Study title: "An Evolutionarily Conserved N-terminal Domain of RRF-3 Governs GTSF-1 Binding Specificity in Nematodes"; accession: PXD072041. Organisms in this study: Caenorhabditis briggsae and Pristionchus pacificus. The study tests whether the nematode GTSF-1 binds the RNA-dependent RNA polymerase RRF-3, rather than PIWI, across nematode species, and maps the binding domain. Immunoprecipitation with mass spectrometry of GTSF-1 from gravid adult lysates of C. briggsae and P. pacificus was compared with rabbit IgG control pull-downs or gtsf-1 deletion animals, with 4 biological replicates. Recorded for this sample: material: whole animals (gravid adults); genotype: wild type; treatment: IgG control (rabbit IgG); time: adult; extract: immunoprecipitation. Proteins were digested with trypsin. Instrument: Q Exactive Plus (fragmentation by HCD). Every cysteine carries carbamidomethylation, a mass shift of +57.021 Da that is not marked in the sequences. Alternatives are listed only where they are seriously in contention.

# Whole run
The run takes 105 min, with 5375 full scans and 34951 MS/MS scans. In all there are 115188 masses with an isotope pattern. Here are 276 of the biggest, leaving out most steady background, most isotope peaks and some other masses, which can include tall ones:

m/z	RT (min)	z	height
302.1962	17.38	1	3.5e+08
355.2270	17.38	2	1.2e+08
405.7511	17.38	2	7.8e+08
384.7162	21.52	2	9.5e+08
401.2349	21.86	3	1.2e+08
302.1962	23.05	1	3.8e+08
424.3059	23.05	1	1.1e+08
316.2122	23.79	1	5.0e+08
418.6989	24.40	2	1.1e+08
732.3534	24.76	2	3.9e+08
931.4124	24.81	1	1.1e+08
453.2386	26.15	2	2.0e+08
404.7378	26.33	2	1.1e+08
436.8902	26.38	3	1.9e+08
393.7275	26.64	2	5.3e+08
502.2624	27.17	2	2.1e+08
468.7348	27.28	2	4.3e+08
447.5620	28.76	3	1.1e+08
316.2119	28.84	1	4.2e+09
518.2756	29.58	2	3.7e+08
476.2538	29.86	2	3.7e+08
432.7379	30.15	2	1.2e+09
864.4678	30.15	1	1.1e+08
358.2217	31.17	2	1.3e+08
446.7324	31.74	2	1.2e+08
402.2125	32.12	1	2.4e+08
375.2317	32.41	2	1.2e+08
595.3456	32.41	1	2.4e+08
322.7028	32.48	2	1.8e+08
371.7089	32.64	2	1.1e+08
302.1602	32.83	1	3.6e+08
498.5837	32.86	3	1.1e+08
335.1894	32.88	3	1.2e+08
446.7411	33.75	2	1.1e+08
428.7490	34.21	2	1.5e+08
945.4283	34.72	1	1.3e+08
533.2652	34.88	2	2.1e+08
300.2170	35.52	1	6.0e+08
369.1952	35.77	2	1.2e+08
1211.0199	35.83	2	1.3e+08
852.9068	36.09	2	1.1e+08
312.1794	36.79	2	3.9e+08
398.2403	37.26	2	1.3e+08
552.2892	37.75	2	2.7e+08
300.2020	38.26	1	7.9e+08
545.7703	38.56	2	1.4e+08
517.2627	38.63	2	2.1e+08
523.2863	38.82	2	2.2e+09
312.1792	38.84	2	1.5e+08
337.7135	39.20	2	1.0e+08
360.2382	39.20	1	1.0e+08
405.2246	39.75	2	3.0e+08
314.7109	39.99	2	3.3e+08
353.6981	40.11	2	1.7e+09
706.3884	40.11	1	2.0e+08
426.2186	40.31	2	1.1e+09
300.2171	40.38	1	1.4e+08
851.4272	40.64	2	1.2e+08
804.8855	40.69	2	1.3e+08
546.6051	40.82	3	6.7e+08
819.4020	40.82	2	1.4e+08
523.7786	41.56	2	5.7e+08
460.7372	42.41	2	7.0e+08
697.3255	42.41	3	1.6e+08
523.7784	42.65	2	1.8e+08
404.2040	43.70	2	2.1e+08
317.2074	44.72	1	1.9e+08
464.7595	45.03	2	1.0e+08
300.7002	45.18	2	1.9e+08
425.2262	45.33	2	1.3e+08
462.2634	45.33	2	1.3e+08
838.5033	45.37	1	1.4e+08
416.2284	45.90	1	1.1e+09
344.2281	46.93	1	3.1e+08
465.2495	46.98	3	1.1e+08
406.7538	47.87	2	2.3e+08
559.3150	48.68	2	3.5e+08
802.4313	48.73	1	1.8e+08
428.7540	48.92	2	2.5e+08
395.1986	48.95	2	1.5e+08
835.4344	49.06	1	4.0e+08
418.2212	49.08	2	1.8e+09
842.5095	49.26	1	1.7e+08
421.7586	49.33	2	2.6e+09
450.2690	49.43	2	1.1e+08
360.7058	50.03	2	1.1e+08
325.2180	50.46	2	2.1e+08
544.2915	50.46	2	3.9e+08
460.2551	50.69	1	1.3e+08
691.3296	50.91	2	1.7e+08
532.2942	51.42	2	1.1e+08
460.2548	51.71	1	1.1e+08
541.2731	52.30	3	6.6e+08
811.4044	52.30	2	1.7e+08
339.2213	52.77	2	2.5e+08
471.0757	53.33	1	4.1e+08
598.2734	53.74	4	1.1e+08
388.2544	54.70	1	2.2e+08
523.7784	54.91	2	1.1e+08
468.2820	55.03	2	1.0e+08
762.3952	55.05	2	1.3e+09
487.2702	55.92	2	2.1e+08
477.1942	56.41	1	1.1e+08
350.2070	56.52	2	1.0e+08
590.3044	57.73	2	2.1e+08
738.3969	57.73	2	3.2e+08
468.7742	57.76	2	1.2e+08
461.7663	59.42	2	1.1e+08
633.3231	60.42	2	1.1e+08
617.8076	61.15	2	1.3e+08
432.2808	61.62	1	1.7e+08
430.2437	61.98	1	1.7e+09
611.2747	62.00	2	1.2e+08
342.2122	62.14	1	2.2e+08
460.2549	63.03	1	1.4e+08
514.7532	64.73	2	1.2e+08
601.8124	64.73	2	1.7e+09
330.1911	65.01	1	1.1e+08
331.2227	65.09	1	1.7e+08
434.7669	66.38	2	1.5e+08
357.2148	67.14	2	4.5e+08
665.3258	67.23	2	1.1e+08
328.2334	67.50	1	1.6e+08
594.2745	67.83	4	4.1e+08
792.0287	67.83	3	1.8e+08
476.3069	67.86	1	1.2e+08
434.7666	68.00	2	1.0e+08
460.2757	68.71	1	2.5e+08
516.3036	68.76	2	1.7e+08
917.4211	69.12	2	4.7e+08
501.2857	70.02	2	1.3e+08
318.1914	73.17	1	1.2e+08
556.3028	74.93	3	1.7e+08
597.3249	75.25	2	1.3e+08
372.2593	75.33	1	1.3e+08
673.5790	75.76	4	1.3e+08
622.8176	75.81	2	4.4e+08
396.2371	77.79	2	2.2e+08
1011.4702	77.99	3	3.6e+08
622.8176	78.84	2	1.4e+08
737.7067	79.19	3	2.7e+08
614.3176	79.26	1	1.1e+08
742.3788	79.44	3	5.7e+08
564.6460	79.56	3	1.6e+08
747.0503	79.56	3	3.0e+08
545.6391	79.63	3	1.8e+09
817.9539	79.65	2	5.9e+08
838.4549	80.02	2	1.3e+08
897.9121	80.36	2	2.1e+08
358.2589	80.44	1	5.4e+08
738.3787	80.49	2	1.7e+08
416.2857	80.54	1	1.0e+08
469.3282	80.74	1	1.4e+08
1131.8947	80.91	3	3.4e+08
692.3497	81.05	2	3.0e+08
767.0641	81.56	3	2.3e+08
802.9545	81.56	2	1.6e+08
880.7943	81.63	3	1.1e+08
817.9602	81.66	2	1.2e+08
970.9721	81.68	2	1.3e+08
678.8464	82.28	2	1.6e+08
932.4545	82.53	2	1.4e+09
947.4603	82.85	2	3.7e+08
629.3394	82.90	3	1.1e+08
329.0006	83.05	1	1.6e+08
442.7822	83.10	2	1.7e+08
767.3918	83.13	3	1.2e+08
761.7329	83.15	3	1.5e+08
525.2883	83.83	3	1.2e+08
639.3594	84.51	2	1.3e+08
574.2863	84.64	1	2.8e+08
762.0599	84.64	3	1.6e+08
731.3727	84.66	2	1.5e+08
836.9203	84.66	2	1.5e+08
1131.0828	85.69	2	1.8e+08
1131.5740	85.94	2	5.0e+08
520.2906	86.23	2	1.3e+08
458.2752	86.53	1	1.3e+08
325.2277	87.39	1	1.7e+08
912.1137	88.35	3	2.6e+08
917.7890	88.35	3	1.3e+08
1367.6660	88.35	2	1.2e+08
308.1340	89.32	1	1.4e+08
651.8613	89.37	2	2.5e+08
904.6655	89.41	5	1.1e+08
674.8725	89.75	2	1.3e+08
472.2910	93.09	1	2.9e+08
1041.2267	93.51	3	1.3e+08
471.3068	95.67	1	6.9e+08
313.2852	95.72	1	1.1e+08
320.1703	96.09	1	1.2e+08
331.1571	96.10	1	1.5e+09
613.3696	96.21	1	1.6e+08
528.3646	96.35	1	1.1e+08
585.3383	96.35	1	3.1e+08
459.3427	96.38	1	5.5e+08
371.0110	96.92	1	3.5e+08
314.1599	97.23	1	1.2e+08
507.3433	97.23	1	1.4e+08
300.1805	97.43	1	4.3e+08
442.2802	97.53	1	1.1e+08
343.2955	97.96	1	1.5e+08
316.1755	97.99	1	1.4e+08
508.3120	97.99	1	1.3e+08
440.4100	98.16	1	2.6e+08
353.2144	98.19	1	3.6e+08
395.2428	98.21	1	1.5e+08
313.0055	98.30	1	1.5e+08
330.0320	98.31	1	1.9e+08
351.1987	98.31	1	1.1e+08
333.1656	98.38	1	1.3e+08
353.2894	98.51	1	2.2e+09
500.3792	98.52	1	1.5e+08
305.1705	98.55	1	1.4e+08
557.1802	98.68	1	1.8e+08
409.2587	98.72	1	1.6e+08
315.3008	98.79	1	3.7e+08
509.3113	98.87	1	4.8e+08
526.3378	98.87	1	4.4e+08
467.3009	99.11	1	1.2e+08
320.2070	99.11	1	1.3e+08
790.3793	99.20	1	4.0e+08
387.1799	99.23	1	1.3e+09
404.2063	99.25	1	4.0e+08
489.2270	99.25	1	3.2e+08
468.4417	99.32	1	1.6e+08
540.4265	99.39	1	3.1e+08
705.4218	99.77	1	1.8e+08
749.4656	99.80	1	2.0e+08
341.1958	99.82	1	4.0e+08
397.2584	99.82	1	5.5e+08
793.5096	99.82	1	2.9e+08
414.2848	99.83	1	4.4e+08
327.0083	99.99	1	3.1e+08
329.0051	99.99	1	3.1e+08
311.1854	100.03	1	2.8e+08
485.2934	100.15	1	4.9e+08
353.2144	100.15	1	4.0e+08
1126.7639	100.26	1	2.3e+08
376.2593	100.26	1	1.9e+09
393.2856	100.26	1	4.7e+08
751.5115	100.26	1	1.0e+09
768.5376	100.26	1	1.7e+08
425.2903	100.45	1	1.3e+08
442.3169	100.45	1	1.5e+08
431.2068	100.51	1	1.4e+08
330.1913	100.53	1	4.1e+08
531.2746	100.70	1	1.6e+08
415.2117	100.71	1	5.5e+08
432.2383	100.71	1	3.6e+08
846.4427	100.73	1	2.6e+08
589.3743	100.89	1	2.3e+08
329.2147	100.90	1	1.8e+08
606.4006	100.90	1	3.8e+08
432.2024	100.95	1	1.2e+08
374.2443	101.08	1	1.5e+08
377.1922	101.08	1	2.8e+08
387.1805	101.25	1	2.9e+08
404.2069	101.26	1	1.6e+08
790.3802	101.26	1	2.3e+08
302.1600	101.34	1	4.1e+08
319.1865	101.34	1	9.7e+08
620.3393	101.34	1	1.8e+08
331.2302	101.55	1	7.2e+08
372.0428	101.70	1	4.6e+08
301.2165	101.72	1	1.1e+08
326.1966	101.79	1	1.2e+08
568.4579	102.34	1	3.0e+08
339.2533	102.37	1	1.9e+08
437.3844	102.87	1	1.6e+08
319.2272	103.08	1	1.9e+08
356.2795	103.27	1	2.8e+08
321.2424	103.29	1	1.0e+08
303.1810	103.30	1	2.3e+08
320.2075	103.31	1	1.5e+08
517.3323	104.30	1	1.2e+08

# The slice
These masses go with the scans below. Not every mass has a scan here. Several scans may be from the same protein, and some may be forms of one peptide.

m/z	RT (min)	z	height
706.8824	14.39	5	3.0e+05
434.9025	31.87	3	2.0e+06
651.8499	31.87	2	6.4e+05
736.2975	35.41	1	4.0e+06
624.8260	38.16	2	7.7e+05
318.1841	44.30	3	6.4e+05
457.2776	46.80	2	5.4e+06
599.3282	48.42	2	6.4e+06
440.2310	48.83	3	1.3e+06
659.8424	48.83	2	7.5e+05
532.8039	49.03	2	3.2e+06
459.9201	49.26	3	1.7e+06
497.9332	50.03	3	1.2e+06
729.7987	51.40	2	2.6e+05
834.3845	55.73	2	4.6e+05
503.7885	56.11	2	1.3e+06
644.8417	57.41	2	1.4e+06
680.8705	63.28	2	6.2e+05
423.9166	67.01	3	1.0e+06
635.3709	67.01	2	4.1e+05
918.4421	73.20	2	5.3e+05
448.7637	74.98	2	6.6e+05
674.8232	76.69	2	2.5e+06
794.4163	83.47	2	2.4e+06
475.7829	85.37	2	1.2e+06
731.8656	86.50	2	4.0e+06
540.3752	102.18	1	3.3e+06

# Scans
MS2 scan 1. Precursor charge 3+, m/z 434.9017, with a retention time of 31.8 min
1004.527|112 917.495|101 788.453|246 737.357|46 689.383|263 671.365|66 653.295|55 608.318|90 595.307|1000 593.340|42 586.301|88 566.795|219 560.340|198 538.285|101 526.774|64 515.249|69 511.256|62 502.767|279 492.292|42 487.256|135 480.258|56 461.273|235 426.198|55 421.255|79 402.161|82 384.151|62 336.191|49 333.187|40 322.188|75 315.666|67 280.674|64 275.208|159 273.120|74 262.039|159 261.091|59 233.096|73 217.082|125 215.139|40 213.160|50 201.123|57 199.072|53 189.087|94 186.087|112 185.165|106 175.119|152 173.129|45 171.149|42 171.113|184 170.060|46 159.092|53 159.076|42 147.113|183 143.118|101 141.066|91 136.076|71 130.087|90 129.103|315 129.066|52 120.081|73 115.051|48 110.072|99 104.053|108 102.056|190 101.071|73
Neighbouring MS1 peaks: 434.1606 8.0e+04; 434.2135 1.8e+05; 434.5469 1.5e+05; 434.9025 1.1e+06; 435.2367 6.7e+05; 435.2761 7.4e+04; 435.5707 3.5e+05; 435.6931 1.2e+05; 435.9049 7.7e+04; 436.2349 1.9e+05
Plausible peptides: {"IGGASEVEVGEKK": "99%"}
Identified fragments:
mz,ion
595.307,y12^2
129.103,y1-H2O
502.767,y9^2
689.383,y6
788.453,y7
461.273,y4
566.795,y11^2
560.340,y5
102.056,imm. E
171.113,b2
147.113,y1
275.208,y2
217.082,int. SE
186.087,int. GGA
1004.527,y9
917.495,y8
538.285,y10^2
143.118,a2
189.087,int. SE-CO
141.066,int. AS-H2O
130.087,y1-NH3
586.301,y12-H2O^2
273.120,int. GGAS
101.071,int. GA-CO
515.249,b6
280.674,y5^2
199.072,int. SE-H2O
129.066,int. GA
336.191,y6-H2O^2
115.051,int. GG
159.076,int. AS

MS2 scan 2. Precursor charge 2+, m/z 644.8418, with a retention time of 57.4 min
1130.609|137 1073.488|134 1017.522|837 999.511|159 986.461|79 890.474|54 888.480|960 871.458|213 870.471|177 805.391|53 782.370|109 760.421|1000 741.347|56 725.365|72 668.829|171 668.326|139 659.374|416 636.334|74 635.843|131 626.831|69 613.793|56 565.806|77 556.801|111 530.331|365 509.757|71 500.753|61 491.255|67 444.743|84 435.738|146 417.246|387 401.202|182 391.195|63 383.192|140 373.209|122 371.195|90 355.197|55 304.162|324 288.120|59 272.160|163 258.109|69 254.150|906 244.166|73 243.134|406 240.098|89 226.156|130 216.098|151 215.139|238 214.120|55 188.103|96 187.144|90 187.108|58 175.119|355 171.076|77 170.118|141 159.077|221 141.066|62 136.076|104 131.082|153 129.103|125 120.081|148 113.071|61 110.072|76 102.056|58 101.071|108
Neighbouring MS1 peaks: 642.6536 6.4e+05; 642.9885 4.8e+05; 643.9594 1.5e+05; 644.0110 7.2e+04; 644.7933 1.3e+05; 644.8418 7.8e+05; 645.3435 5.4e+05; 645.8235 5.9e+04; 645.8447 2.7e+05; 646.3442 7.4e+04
Plausible peptides: {"GTLEQTEIIER": "99%"}
Identified fragments:
mz,ion
760.421,y6
888.480,y7
254.150,b3-H2O
1017.522,y8
659.374,y5
243.134,int. LE
417.246,y3
530.331,y4
175.119,y1
304.162,y2
215.139,int. TL
159.077,b2
871.458,y7-NH3
401.202,b4
870.471,y7-H2O
272.160,b3
999.511,y8-H2O
131.082,a2
435.738,y7-H2O^2
383.192,b4-H2O
1130.609,y9
373.209,a4
556.801,y9-H2O^2
101.071,imm. Q
187.144,int. TL-CO
371.195,int. LEQ
240.098,int. EQ-H2O
444.743,y7^2
565.806,y9^2
636.334,parent-NH3^2
244.166,a3
258.109,int. EQ
141.066,b2-H2O
500.753,y8-NH3^2
102.056,imm. E
741.347,b7-H2O

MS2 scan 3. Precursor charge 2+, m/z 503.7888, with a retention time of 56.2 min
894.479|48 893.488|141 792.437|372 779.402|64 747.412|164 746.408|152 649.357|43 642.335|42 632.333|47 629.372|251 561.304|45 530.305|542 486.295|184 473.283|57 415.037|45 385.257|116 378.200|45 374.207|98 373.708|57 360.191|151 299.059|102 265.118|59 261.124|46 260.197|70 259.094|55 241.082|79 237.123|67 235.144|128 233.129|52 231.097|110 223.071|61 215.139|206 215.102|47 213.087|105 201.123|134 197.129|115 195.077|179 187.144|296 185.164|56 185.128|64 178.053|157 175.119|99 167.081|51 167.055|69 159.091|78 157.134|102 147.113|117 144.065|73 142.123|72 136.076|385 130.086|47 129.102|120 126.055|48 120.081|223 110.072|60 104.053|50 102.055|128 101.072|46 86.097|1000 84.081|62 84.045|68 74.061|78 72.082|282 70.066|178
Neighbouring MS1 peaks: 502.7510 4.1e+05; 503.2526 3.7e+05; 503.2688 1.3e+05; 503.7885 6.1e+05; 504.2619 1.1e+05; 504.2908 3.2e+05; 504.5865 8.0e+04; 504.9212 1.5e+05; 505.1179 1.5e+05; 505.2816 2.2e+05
Plausible peptides: {"ITYVGGLGAR": "95%"}
Identified fragments:
mz,ion
86.097,imm. L/I
530.305,y6
136.076,imm. Y
792.437,y8
187.144,a2
72.082,imm. V
629.372,y7
215.139,b2
360.191,b3-H2O
893.488,y9
197.129,b2-H2O
175.119,y1
74.061,imm. T
237.123,int. TY-CO
265.118,int. TY
473.283,y5
378.200,b3

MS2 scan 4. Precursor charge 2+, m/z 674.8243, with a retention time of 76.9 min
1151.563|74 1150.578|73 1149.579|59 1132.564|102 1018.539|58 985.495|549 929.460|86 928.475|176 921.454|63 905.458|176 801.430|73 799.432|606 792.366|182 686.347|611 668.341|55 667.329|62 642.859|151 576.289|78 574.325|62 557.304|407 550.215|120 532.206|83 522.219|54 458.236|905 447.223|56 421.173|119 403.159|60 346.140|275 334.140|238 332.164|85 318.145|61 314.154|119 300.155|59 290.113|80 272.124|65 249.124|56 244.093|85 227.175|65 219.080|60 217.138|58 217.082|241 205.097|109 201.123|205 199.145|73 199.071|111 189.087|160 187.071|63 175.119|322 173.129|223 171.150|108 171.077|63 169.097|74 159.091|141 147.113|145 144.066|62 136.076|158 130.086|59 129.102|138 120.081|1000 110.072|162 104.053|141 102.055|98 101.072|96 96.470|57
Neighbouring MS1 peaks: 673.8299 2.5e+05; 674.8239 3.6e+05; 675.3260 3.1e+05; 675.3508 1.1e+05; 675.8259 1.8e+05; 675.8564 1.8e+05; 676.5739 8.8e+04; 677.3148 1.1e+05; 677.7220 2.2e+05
Plausible peptides: {"DTFGELEVPADR": "99%"}
Identified fragments:
mz,ion
120.081,imm. F
458.236,y4
686.347,y6
799.432,y7
985.495,y9
557.304,y5
175.119,y1
346.140,b3-H2O
217.082,b2
334.140,int. FGE
928.475,y8
189.087,a2
550.215,b5
421.173,b4
199.071,b2-H2O
205.097,int. FG
1132.564,y10
102.055,imm. E
532.206,b5-H2O
169.097,int. PA
187.071,int. GE
403.159,b4-H2O
300.155,int. GEL
447.223,int. FGEL
249.124,int. TF
668.341,y6-H2O
522.219,a5

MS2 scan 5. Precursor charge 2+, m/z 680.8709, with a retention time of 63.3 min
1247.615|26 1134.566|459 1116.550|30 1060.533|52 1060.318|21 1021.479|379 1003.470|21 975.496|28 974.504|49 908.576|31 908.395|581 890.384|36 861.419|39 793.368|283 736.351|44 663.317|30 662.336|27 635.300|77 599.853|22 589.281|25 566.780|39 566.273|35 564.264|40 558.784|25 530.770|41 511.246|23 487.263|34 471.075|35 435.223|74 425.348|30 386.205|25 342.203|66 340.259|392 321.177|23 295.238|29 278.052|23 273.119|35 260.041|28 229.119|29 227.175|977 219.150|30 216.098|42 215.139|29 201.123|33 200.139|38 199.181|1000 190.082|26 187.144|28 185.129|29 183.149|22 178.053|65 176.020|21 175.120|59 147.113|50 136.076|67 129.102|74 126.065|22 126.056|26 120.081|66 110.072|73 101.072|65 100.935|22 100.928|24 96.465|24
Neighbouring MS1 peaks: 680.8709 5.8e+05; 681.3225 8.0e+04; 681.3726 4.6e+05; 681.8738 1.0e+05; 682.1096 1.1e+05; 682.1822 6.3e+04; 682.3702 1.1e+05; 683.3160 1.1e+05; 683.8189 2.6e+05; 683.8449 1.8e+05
Plausible peptides: {"IILIDGTAENSSK": "99%"}
Identified fragments:
mz,ion
199.181,a2
227.175,b2
908.395,y9
1134.566,y11
340.259,b3
1021.479,y10
793.368,y8
635.300,y6
129.102,y1-H2O
435.223,y4
342.203,int. LID
147.113,y1
736.351,y7
564.264,y5
890.384,y9-H2O
201.123,int. ID-CO
1116.550,y11-H2O
229.119,int. ID
558.784,y11-H2O^2
511.246,y10^2
321.177,y3
1003.470,y10-H2O

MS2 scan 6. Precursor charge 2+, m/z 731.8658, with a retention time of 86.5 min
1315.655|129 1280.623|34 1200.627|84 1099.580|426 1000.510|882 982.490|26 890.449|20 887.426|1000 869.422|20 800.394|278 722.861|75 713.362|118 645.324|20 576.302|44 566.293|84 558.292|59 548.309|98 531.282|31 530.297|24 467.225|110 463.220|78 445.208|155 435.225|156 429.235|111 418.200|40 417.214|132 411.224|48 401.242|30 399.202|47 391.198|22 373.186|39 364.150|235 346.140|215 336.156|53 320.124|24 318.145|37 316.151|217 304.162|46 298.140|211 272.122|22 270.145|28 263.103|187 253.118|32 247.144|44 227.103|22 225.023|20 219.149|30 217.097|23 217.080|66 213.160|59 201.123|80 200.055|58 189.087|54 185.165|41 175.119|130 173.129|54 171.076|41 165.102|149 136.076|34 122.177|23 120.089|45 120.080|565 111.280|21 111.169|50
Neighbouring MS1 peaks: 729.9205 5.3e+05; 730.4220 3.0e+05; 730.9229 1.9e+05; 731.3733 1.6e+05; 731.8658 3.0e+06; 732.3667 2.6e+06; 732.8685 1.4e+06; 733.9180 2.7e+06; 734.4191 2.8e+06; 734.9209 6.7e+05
Plausible peptides: {"FDTSLFLFGSNSK": "30%", "another sequence or form": "70%"}
Identified fragments:
mz,ion
120.080,imm. F
1099.580,y10
364.150,b3
346.140,b3-H2O
263.103,b2
435.225,y4
417.214,y4-H2O
1315.655,y12
1200.627,y11
722.861,parent-H2O^2
336.156,a3

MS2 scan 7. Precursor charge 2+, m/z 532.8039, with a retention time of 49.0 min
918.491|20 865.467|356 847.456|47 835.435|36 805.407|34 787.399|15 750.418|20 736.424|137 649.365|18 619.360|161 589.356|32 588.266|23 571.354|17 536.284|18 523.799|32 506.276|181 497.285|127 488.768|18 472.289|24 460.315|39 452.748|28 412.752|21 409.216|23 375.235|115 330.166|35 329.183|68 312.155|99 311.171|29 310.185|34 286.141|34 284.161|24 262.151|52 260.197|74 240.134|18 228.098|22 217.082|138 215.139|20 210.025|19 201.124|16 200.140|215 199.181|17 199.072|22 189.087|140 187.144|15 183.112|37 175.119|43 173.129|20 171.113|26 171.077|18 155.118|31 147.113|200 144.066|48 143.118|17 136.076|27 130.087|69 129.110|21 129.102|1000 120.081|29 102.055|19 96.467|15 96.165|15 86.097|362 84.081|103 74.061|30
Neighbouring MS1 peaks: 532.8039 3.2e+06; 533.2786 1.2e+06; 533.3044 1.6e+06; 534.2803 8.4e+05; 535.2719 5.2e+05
Plausible peptides: {"AKEFESIIK": "99%"}
Identified fragments:
mz,ion
129.102,y1-H2O
86.097,imm. L/I
865.467,y7
200.140,b2
147.113,y1
189.087,int. ES-CO
217.082,int. ES
736.424,y6
497.285,y8^2
84.081,imm. K-NH3
312.155,b3-NH3
260.197,y2
130.087,y1-NH3
329.183,b3
847.456,y7-H2O
460.315,y4
183.112,b2-NH3
330.166,int. ESI
805.407,b7
589.356,y5
523.799,parent-H2O^2
311.171,b3-H2O
120.081,imm. F
588.266,b5-NH3
199.072,int. ES-H2O
173.129,int. SI-CO
918.491,b8
102.055,imm. E
488.768,y8-NH3^2
201.124,int. SI
787.399,b7-H2O

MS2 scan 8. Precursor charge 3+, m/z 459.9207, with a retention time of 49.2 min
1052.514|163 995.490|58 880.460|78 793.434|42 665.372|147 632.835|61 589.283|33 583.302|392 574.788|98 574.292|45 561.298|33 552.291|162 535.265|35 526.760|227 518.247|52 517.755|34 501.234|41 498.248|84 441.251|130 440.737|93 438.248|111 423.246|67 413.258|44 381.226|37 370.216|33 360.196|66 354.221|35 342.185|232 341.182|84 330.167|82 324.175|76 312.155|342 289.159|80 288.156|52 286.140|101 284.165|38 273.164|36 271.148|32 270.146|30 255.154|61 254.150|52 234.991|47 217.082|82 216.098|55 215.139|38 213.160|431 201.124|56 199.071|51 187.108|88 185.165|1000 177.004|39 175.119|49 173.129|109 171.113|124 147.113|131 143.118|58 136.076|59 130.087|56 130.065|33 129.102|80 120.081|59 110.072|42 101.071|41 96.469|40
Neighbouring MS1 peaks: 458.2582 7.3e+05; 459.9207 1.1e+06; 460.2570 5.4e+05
Plausible peptides: no peptide assigned

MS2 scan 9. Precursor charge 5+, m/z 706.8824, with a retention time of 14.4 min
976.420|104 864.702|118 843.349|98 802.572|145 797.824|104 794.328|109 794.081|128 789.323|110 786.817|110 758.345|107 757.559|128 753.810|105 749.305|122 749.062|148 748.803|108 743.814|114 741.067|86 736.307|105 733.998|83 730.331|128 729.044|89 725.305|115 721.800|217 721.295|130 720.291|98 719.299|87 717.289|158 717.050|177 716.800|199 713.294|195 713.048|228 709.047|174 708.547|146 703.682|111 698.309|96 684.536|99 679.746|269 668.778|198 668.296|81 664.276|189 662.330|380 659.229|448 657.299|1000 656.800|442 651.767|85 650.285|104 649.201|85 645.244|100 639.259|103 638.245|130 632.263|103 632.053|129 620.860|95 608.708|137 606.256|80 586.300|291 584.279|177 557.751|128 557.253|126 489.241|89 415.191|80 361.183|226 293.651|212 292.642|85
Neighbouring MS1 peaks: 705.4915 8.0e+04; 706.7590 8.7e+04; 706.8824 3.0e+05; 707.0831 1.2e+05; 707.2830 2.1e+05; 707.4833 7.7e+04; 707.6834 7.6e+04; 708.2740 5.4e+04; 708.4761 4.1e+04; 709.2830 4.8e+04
Plausible peptides: unassigned

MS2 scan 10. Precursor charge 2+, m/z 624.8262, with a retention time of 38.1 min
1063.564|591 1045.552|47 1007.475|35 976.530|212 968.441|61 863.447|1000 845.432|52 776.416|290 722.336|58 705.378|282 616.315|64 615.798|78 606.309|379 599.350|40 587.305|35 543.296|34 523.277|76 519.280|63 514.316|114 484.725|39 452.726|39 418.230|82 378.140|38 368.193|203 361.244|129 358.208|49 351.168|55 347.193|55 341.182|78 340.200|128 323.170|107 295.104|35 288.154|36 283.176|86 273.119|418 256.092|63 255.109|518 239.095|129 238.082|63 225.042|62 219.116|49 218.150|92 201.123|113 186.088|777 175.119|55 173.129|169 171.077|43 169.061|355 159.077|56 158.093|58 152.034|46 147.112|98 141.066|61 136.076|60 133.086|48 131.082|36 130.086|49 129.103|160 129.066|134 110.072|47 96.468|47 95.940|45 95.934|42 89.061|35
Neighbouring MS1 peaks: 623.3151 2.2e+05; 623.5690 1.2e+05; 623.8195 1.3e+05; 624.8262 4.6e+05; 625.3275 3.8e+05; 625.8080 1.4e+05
Plausible peptides: {"GQSISAVSTAEAK": "99%"}
Identified fragments:
mz,ion
863.447,y9
186.088,b2
1063.564,y11
255.109,b3-H2O
273.119,b3
606.309,y6
169.061,b2-NH3
776.416,y8
705.378,y7
976.530,y10
368.193,b4-H2O
129.103,y1-H2O
201.123,y2-NH3
147.112,y1
218.150,y2
418.230,y4
523.277,y11-H2O^2
616.315,parent-NH3^2
256.092,b3-NH3
519.280,y5
141.066,int. SA-H2O
158.093,a2
159.077,int. SA
347.193,y3
845.432,y9-H2O
130.086,y1-NH3
1045.552,y11-H2O
288.154,int. SIS
131.082,int. SA-CO
587.305,y12-H2O^2

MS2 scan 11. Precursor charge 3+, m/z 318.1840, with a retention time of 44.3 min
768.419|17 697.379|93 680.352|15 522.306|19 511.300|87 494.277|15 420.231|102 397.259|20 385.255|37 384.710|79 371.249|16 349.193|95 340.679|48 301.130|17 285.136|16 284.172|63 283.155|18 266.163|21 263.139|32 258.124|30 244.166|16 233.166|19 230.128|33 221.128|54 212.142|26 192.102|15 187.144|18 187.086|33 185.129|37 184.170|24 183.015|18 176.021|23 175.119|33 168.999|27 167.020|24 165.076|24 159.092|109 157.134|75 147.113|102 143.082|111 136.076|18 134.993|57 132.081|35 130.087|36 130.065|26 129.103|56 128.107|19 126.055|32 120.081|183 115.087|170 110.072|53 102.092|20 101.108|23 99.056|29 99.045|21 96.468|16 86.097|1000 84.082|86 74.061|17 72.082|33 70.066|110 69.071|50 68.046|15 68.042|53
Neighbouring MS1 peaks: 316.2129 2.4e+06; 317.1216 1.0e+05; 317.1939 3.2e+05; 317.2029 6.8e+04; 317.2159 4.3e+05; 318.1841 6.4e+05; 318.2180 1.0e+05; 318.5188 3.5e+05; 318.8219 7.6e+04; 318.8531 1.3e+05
Plausible peptides: {"LAAKM[Oxidation]M[Oxidation]KK": "75%", "another sequence or form": "25%"}
Identified fragments:
mz,ion
86.097,imm. L/I
115.087,int. AA-CO
143.082,int. AA
147.113,y1
420.231,y7^2
349.193,y5^2
697.379,y5
84.082,imm. K-NH3
384.710,y6^2
157.134,a2
129.103,y1-H2O
340.679,y5-NH3^2
185.129,b2
130.087,y1-NH3
101.108,imm. K
768.419,y6
74.061,y1^2
680.352,y5-NH3

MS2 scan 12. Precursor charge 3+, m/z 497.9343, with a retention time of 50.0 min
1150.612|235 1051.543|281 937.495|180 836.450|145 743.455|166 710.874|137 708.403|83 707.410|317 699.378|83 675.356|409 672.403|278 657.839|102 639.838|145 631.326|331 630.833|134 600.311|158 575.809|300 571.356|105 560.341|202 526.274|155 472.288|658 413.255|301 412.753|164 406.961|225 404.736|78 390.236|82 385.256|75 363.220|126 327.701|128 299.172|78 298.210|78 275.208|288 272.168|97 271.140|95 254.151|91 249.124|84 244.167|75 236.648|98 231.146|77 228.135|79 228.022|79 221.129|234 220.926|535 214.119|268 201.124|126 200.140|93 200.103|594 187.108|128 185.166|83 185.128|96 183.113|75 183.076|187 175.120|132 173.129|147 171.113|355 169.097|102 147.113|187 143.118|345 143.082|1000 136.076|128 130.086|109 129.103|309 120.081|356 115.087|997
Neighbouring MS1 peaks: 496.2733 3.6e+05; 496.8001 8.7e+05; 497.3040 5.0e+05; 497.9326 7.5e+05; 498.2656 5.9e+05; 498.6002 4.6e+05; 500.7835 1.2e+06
Plausible peptides: {"AAAQVNTEFGLDKK": "99%"}
Identified fragments:
mz,ion
143.082,b2
115.087,a2
200.103,int. AQ
675.356,y12^2
120.081,imm. F
171.113,int. GL
143.118,int. GL-CO
631.326,y11-NH3^2
707.410,y6
129.103,y1-H2O
575.809,y10^2
275.208,y2
1051.543,y9
214.119,b3
1150.612,y10
560.341,y5
147.113,y1
937.495,y8
526.274,y9^2
836.450,y7
639.838,y11^2
710.874,y13^2
630.833,y11-H2O^2
187.108,y3-NH3^2
130.086,y1-NH3
271.140,int. AAQ
200.140,int. QV-CO
390.236,y3
228.135,int. QV
299.172,int. AQV

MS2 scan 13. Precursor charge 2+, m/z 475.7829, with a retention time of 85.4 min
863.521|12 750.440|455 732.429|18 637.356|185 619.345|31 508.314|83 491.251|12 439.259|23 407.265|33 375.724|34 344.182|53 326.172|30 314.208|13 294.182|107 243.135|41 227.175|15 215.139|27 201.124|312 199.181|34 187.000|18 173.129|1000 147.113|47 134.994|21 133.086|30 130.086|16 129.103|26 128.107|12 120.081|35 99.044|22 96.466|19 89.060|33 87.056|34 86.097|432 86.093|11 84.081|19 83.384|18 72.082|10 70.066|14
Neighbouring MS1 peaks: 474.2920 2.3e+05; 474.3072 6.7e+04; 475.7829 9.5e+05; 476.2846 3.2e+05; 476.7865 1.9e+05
Plausible peptides: {"SLIETLFK": "99%"}
Identified fragments:
mz,ion
173.129,a2
750.440,y6
86.097,imm. L/I
201.124,b2
637.356,y5
294.182,y2
508.314,y4
344.182,int. IET
147.113,y1
243.135,int. IE
120.081,imm. F
375.724,y6^2
199.181,int. LI-CO
407.265,y3
619.345,y5-H2O
326.172,int. IET-H2O
215.139,int. TL
129.103,y1-H2O
84.081,imm. K-NH3
732.429,y6-H2O
130.086,y1-NH3
227.175,int. LI
314.208,b3
863.521,y7
491.251,int. ETLF

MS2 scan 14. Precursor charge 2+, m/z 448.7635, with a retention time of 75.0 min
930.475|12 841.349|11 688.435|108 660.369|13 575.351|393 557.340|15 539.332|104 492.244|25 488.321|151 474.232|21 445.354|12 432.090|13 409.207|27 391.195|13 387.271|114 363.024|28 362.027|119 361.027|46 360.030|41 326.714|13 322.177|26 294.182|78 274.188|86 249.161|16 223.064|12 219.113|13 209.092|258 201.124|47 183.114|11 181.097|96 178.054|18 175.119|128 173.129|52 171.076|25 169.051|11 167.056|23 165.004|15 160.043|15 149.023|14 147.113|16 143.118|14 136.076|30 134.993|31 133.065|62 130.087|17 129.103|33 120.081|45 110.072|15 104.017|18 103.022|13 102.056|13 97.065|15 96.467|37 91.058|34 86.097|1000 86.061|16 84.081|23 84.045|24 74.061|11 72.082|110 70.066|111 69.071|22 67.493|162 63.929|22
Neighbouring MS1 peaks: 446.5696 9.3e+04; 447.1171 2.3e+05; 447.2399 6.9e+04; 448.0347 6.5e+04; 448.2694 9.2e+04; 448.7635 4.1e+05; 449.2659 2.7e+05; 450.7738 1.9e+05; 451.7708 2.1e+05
Plausible peptides: {"[Gln->pyro-Glu]-QPISTIVR": "99%"}
Identified fragments:
mz,ion
86.097,imm. L/I
575.351,y5
209.092,b2
488.321,y4
175.119,y1
387.271,y3
70.066,imm. P
72.082,imm. V
688.435,y6
181.097,a2
274.188,y2
294.182,a3
173.129,int. IS-CO
201.124,int. IS
409.207,b4
322.177,b3
492.244,b5-H2O
84.045,a1
557.340,y5-H2O
391.195,b4-H2O
183.114,int. IS-H2O
74.061,imm. T

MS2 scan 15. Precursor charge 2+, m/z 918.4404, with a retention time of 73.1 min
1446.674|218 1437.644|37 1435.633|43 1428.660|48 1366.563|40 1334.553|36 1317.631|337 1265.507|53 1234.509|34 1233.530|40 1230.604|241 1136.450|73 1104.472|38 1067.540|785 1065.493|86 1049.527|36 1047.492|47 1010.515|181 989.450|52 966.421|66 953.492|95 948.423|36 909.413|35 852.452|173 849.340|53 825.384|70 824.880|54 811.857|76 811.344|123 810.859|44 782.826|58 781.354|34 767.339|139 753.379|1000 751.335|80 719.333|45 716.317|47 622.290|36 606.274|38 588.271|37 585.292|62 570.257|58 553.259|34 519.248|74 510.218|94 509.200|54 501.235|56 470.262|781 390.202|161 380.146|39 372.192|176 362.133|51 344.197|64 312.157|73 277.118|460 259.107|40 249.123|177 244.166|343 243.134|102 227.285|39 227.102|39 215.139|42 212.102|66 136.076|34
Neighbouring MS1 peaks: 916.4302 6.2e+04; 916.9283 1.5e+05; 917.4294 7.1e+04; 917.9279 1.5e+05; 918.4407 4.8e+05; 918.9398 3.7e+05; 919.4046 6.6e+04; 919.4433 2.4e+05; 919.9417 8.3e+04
Plausible peptides: {"EFIESYGGTVPADPEPK": "99%"}
Identified fragments:
mz,ion
753.379,y7
1067.540,y11
470.262,y4
277.118,b2
244.166,y2
1317.631,y13
1230.604,y12
1446.674,y14
1010.515,y10
249.123,a2
372.192,b3-H2O
852.452,y8
390.202,b3
243.134,int. IE
953.492,y9
510.218,int. PADPE
1065.493,b10-H2O
751.335,b6-H2O
519.248,b4
966.421,b9-H2O
585.292,y5
501.235,b4-H2O
362.133,int. ESY-H2O
1428.660,y14-H2O
215.139,int. IE-CO
259.107,b2-H2O
380.146,int. ESY
227.102,int. PE
606.274,b5
588.271,b5-H2O
1049.527,y11-H2O
136.076,imm. Y

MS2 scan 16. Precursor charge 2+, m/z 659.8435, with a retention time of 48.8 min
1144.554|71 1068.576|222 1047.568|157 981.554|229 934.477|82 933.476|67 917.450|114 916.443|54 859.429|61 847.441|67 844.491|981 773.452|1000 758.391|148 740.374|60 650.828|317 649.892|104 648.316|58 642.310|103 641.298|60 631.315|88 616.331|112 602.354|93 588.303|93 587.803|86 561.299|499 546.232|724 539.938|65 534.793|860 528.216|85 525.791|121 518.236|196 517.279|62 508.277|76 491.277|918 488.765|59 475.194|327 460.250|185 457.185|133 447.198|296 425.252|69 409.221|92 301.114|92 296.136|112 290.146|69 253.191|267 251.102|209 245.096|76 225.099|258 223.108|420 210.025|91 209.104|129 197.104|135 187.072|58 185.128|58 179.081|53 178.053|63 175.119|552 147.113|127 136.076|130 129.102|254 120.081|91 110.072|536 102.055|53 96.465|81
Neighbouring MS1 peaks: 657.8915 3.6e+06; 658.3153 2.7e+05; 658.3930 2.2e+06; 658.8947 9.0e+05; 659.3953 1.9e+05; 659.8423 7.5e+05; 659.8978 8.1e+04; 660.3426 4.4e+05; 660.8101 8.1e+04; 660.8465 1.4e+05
Plausible peptides: {"SYSHALVTGIDR": "99%"}
Identified fragments:
mz,ion
773.452,y7
844.491,y8
491.277,y9^2
534.793,y10^2
546.232,b5
175.119,y1
110.072,imm. H
561.299,y5
223.108,a2
475.194,b4
650.828,parent-H2O^2
447.198,a4
225.099,int. SH
981.554,y9
1068.576,y10
251.102,b2
518.236,a5
460.250,y4
758.391,b7
197.104,int. SH-CO
457.185,b4-H2O
136.076,imm. Y
209.104,int. HA
525.791,y10-H2O^2
296.136,int. SHA
616.331,y11^2
409.221,int. SHAL
528.216,b5-H2O
1144.554,b11
290.146,y2
859.429,b8
740.374,b7-H2O
641.298,b6-H2O
185.128,int. AL
916.443,b9

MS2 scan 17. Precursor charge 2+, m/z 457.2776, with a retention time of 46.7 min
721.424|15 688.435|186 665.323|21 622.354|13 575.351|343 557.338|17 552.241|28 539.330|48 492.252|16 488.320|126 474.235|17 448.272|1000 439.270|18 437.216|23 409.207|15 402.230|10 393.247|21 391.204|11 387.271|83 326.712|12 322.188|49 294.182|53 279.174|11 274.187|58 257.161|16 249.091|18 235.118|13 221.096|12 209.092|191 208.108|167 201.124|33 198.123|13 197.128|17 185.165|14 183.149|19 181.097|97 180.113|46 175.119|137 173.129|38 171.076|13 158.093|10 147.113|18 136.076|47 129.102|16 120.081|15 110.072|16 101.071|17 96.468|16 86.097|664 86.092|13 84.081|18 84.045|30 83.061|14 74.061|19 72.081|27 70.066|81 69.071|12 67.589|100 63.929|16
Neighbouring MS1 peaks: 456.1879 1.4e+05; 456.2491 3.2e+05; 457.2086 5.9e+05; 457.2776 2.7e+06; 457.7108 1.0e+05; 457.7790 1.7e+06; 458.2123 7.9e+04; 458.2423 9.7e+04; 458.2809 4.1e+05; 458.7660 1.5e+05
Compared with scan 14, this peptide measures about 17.03 Da heavier. Recurring here: scan 14's y1, y2, y3, y4, y5 and y6.
Plausible peptides: {"QPISTIVR": "99%"}
Identified fragments:
mz,ion
448.272,parent-H2O^2
86.097,imm. L/I
575.351,y5
209.092,b2-NH3
688.435,y6
208.108,b2-H2O
175.119,y1
488.320,y4
387.271,y3
70.066,imm. P
274.187,y2
173.129,int. IS-CO
201.124,int. IS
84.045,imm. Q-NH3
72.081,imm. V
393.247,y7^2
74.061,imm. T
101.071,a1
557.338,y5-H2O
257.161,y2-NH3
409.207,b4-NH3
721.424,b7-H2O
622.354,b6-H2O
198.123,a2
279.174,y5-H2O^2
158.093,y1-NH3

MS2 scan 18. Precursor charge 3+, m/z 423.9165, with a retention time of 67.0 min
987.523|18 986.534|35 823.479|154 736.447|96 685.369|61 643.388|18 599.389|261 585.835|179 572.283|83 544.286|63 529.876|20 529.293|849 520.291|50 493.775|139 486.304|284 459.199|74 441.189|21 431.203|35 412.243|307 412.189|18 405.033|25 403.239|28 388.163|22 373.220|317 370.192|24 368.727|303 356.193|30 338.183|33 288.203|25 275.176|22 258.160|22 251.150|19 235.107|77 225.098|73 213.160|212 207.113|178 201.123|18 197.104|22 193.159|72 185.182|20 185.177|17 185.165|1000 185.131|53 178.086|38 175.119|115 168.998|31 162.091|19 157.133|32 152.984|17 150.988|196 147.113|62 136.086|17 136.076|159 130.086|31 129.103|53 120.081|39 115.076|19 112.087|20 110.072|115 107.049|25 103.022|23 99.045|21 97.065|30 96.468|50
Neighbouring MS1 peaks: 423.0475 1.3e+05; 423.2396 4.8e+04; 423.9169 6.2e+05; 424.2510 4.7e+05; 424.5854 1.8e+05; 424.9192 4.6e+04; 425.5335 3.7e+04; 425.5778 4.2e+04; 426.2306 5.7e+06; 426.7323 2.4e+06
Plausible peptides: {"VIAYSHLLPTR": "99%"}
Identified fragments:
mz,ion
185.165,a2
529.293,y9^2
373.220,y3
412.243,y7^2
368.727,y6^2
486.304,y4
599.389,y5
213.160,b2
585.835,y10^2
207.113,int. AY-CO
136.076,imm. Y
823.479,y7
493.775,y8^2
175.119,y1
110.072,imm. H
736.447,y6
235.107,int. AY
459.199,int. AYSH
225.098,int. SH
185.131,int. IA
520.291,y9-H2O^2
986.534,y8
338.183,int. SHL
157.133,int. IA-CO
356.193,y3-NH3
403.239,y7-H2O^2
197.104,int. SH-CO
388.163,int. YSH
112.087,imm. R-NH3
251.150,int. HL

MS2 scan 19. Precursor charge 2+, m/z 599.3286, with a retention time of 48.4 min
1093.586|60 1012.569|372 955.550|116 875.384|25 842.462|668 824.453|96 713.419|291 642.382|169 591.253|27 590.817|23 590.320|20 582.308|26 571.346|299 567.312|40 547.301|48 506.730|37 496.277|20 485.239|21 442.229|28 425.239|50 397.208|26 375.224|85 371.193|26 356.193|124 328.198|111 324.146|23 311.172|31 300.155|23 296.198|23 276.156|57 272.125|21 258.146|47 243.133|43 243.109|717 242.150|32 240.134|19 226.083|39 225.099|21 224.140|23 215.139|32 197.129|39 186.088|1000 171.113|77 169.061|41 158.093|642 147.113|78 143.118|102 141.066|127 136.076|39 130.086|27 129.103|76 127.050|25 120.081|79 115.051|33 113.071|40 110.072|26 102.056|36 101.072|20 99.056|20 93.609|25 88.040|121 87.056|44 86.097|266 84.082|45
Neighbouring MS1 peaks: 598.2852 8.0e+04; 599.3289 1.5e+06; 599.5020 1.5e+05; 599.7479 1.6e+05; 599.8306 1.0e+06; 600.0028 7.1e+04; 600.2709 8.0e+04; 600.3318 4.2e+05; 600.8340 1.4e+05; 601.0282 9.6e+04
Plausible peptides: {"NAGIEAAPVVEK": "99%"}
Identified fragments:
mz,ion
186.088,b2
243.109,b3
842.462,y8
158.093,a2
1012.569,y10
571.346,y5
713.419,y7
86.097,imm. L/I
642.382,y6
356.193,b4
955.550,y9
328.198,a4
143.118,int. GI-CO
824.453,y8-H2O
375.224,y3
147.113,y1
171.113,int. GI
129.103,y1-H2O
276.156,y2
425.239,int. PVVE
258.146,y2-H2O
84.082,imm. K-NH3
87.056,a1
243.133,int. IE
169.061,b2-NH3
197.129,int. PV
226.083,b3-NH3
102.056,imm. E
242.150,int. AGI
215.139,int. IE-CO
130.086,y1-NH3
371.193,int. AGIE
590.817,parent-NH3^2
296.198,int. PVV
300.155,int. GIE
272.125,int. EAA
485.239,b5
225.099,b3-H2O
590.320,parent-H2O^2
240.134,int. AAP

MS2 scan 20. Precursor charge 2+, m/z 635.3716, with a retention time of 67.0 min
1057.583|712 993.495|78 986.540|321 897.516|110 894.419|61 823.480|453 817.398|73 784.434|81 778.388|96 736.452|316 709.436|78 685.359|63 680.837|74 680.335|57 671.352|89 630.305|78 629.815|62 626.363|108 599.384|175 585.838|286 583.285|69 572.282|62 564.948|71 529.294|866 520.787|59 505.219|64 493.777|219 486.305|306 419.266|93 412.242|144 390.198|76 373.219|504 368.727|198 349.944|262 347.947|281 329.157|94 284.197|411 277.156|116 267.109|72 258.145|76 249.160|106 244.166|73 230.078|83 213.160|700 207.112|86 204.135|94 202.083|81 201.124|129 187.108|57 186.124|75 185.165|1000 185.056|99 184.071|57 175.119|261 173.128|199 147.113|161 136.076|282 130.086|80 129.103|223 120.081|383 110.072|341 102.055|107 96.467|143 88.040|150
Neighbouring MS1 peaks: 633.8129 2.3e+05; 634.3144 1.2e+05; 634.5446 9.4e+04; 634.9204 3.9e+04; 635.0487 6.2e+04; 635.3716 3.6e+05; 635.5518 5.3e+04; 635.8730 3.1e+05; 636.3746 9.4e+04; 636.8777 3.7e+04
The same neutral mass as scan 18, in a different charge state and at about the same time. Recurring here: that scan's y6, y6^2, y7, y7^2, y8, y8^2, y9^2 and y10^2.
Plausible peptides: {"VIAYSHLLPTR": "99%"}
Identified fragments:
mz,ion
185.165,a2
529.294,y9^2
1057.583,y9
213.160,b2
373.219,y3
823.480,y7
284.197,b3
110.072,imm. H
986.540,y8
736.452,y6
486.305,y4
585.838,y10^2
136.076,imm. Y
175.119,y1
493.777,y8^2
368.727,y6^2
599.384,y5
412.242,y7^2
897.516,b8
626.363,parent-H2O^2
671.352,b6
784.434,b7
520.787,y9-NH3^2

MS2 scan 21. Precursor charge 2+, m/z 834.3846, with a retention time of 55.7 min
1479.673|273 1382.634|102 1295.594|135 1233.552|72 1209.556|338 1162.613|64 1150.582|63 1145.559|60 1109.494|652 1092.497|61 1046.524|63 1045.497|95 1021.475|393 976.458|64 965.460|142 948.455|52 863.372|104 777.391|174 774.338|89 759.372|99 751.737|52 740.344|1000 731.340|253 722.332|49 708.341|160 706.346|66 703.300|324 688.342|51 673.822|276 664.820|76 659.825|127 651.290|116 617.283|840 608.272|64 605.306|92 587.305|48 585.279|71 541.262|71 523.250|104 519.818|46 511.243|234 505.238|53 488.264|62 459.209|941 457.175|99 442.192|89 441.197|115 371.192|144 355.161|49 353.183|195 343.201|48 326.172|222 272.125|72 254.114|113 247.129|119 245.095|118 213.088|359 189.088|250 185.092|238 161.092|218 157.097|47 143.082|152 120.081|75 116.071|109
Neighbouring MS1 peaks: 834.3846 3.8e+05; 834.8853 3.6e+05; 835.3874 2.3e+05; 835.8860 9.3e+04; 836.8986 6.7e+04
Plausible peptides: {"STPSSVPHTAPM[Oxidation]PDLD": "99%"}
Identified fragments:
mz,ion
740.344,y14^2
459.209,y4
1109.494,y10
213.088,int. PD
1209.556,b12
703.300,y6
1479.673,y14
731.340,y14-H2O^2
189.088,b2
185.092,int. PS
326.172,int. PDL
161.092,a2
708.341,y14-CH4SO^2
371.192,int. PSSV
965.460,b10
1295.594,y12
247.129,y2
245.095,int. PM[Oxidation]
651.290,int. PHTAPM[Oxidation]
441.197,y4-H2O
254.114,int. PSS-H2O
1382.634,y13
457.175,int. PM[Oxidation]PD
1045.497,y10-CH4SO
605.306,int. PSSVPH
774.338,y7
442.192,b5-H2O
272.125,int. PSS
541.262,b6-H2O
1145.559,b12-CH4SO
355.161,b4-H2O
157.097,int. PS-CO

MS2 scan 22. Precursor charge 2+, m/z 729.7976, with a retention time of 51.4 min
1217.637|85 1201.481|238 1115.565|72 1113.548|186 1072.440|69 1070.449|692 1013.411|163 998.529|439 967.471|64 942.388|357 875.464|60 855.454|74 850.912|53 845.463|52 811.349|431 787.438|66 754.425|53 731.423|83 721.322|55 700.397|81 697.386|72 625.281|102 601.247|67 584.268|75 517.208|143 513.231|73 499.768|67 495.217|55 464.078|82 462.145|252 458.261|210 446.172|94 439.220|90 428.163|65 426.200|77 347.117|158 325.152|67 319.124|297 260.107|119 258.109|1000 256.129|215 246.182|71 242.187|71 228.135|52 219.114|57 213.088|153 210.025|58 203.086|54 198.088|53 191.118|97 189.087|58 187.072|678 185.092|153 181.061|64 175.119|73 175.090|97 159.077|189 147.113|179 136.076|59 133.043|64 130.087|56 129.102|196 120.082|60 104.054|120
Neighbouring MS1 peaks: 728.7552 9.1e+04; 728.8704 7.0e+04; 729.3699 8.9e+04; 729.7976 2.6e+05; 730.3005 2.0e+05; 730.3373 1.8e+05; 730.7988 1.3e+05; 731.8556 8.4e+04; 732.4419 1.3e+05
Plausible peptides: {"DAAMGAMGEGEYEK": "99%"}
Identified fragments:
mz,ion
258.109,b3
1070.449,y10
187.072,b2
811.349,y7
942.388,y8
1201.481,y11
129.102,y1-H2O
159.077,a2
147.113,y1
517.208,b6
104.054,imm. M
260.107,int. AMG
625.281,y5
175.090,int. AM-CO
446.172,b5
439.220,y3
601.247,y11^2
428.163,b5-H2O
136.076,imm. Y
130.087,y1-NH3
203.086,int. AM

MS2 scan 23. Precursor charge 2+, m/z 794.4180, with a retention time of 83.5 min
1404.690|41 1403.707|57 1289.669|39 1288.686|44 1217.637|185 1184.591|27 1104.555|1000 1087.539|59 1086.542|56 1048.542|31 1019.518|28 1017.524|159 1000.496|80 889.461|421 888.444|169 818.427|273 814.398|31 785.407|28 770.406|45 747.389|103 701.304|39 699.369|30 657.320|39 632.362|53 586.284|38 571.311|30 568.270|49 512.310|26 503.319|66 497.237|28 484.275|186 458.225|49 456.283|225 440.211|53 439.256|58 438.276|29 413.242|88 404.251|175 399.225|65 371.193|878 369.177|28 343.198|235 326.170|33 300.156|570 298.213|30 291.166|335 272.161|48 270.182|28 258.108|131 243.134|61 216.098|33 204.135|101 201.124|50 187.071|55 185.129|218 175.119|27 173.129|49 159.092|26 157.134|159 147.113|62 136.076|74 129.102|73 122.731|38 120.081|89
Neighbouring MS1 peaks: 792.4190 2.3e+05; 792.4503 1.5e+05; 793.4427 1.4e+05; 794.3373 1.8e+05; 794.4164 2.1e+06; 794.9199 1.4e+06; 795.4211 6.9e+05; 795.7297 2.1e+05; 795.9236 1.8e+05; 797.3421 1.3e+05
Plausible peptides: {"LADAISQAADEVISGK": "99%"}
Identified fragments:
mz,ion
1104.555,y11
371.193,b4
300.156,b3
889.461,y9
291.166,y3
818.427,y8
343.198,a4
456.283,a5
185.129,b2
484.275,b5
1217.637,y12
404.251,y4
157.134,a2
1017.524,y10
258.108,int. ADA
747.389,y7
204.135,y2
1000.496,y10-NH3
129.102,y1-H2O
503.319,y5
147.113,y1
1087.539,y11-H2O isotope
1403.707,y14
1086.542,y11-H2O
187.071,int. AD
632.362,y6
201.124,int. IS
173.129,int. IS-CO
272.161,a3
770.406,b8
1288.686,y13
216.098,int. SQ
571.311,b6
699.369,b7
785.407,parent-H2O^2
1184.591,b12

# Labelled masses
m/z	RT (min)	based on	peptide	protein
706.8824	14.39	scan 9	unassigned	-
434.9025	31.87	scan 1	IGGASEVEVGEKK	Heat shock protein 60 (A0A8R1YK42)
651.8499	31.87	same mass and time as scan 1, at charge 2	IGGASEVEVGEKK	Heat shock protein 60 (A0A8R1YK42)
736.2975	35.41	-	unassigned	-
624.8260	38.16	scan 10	GQSISAVSTAEAK	Zbp-1 (A0A2A6BAX8)
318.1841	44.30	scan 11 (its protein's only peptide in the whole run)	LAAKM[Oxidation]M[Oxidation]KK (uncertain)	Protein kinase domain-containing protein (A0AAE9FDG2), if the peptide is right (rests on one peptide)
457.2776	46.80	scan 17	QPISTIVR	Heat shock protein 60 (A0A8R1YK42)
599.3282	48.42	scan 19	NAGIEAAPVVEK	Heat shock protein 60 (A0A8R1YK42)
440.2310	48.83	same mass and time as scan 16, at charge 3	SYSHALVTGIDR	Large ribosomal subunit protein eL27 (A0A2A6C3P2)
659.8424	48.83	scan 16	SYSHALVTGIDR	Large ribosomal subunit protein eL27 (A0A2A6C3P2)
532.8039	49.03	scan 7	AKEFESIIK	fumarate hydratase (A0A2A6BQW2)
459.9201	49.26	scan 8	unassigned	-
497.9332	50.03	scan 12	AAAQVNTEFGLDKK	fumarate hydratase (A0A2A6BQW2)
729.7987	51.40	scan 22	DAAMGAMGEGEYEK	Hip-1 (A0A2A6BQC6)
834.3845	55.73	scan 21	STPSSVPHTAPM[Oxidation]PDLD	Hip-1 (A0A2A6BQC6)
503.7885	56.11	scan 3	ITYVGGLGAR	glucuronosyltransferase (A0A2A6CQI3)
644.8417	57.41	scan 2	GTLEQTEIIER	glucuronosyltransferase (A0A2A6CQI3)
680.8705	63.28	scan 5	IILIDGTAENSSK	Zbp-1 (A0A2A6BAX8)
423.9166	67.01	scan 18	VIAYSHLLPTR	Large ribosomal subunit protein eL27 (A0A2A6C3P2)
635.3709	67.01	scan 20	VIAYSHLLPTR	Large ribosomal subunit protein eL27 (A0A2A6C3P2)
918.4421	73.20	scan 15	EFIESYGGTVPADPEPK	Hip-1 (A0A2A6BQC6)
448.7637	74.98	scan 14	[Gln->pyro-Glu]-QPISTIVR	Heat shock protein 60 (A0A8R1YK42)
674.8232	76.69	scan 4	DTFGELEVPADR	fumarate hydratase (A0A2A6BQW2)
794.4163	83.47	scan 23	LADAISQAADEVISGK	fumarate hydratase (A0A2A6BQW2)
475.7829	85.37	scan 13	SLIETLFK	glucuronosyltransferase (A0A2A6CQI3)
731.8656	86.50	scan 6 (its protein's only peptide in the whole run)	FDTSLFLFGSNSK (only a guess)	Ribosome production factor 2 homolog (A0A2A6BMN3), if the peptide is right (rests on one peptide)
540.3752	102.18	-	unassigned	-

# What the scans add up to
- Scans 1, 14, 17 and 19: 3 peptides of Heat shock protein 60 (WBGene00115030, A0A8R1YK42, Pristionchus pacificus). These scans cover residues 400-412 and 468-487 of its 570 residues.
- Scans 2, 3 and 13: 3 peptides of glucuronosyltransferase (WBGene00272549, A0A2A6CQI3, Pristionchus pacificus). These scans cover residues 118-128, 218-225 and 263-272 of its 518 residues.
- Scans 4, 7, 12 and 23: 4 peptides of fumarate hydratase (WBGene00114387, A0A2A6BQW2, Pristionchus pacificus). These scans cover residues 476-487, 523-552 and 643-651 of its 931 residues.
- Scans 5 and 10: 2 peptides of Zbp-1 (WBGene00275882, A0A2A6BAX8, Pristionchus pacificus). These scans cover residues 147-159 and 270-282 of its 574 residues.
- Scans 15, 21 and 22: 3 peptides of Hip-1 (WBGene00092142, A0A2A6BQC6, Pristionchus pacificus). These scans cover residues 326-342, 410-423 and 668-683 of its 683 residues.
- Scans 16, 18 and 20: 2 peptides of Large ribosomal subunit protein eL27 (WBGene00278930, A0A2A6C3P2, Pristionchus pacificus). These scans cover residues 41-52 and 78-88 of its 140 residues.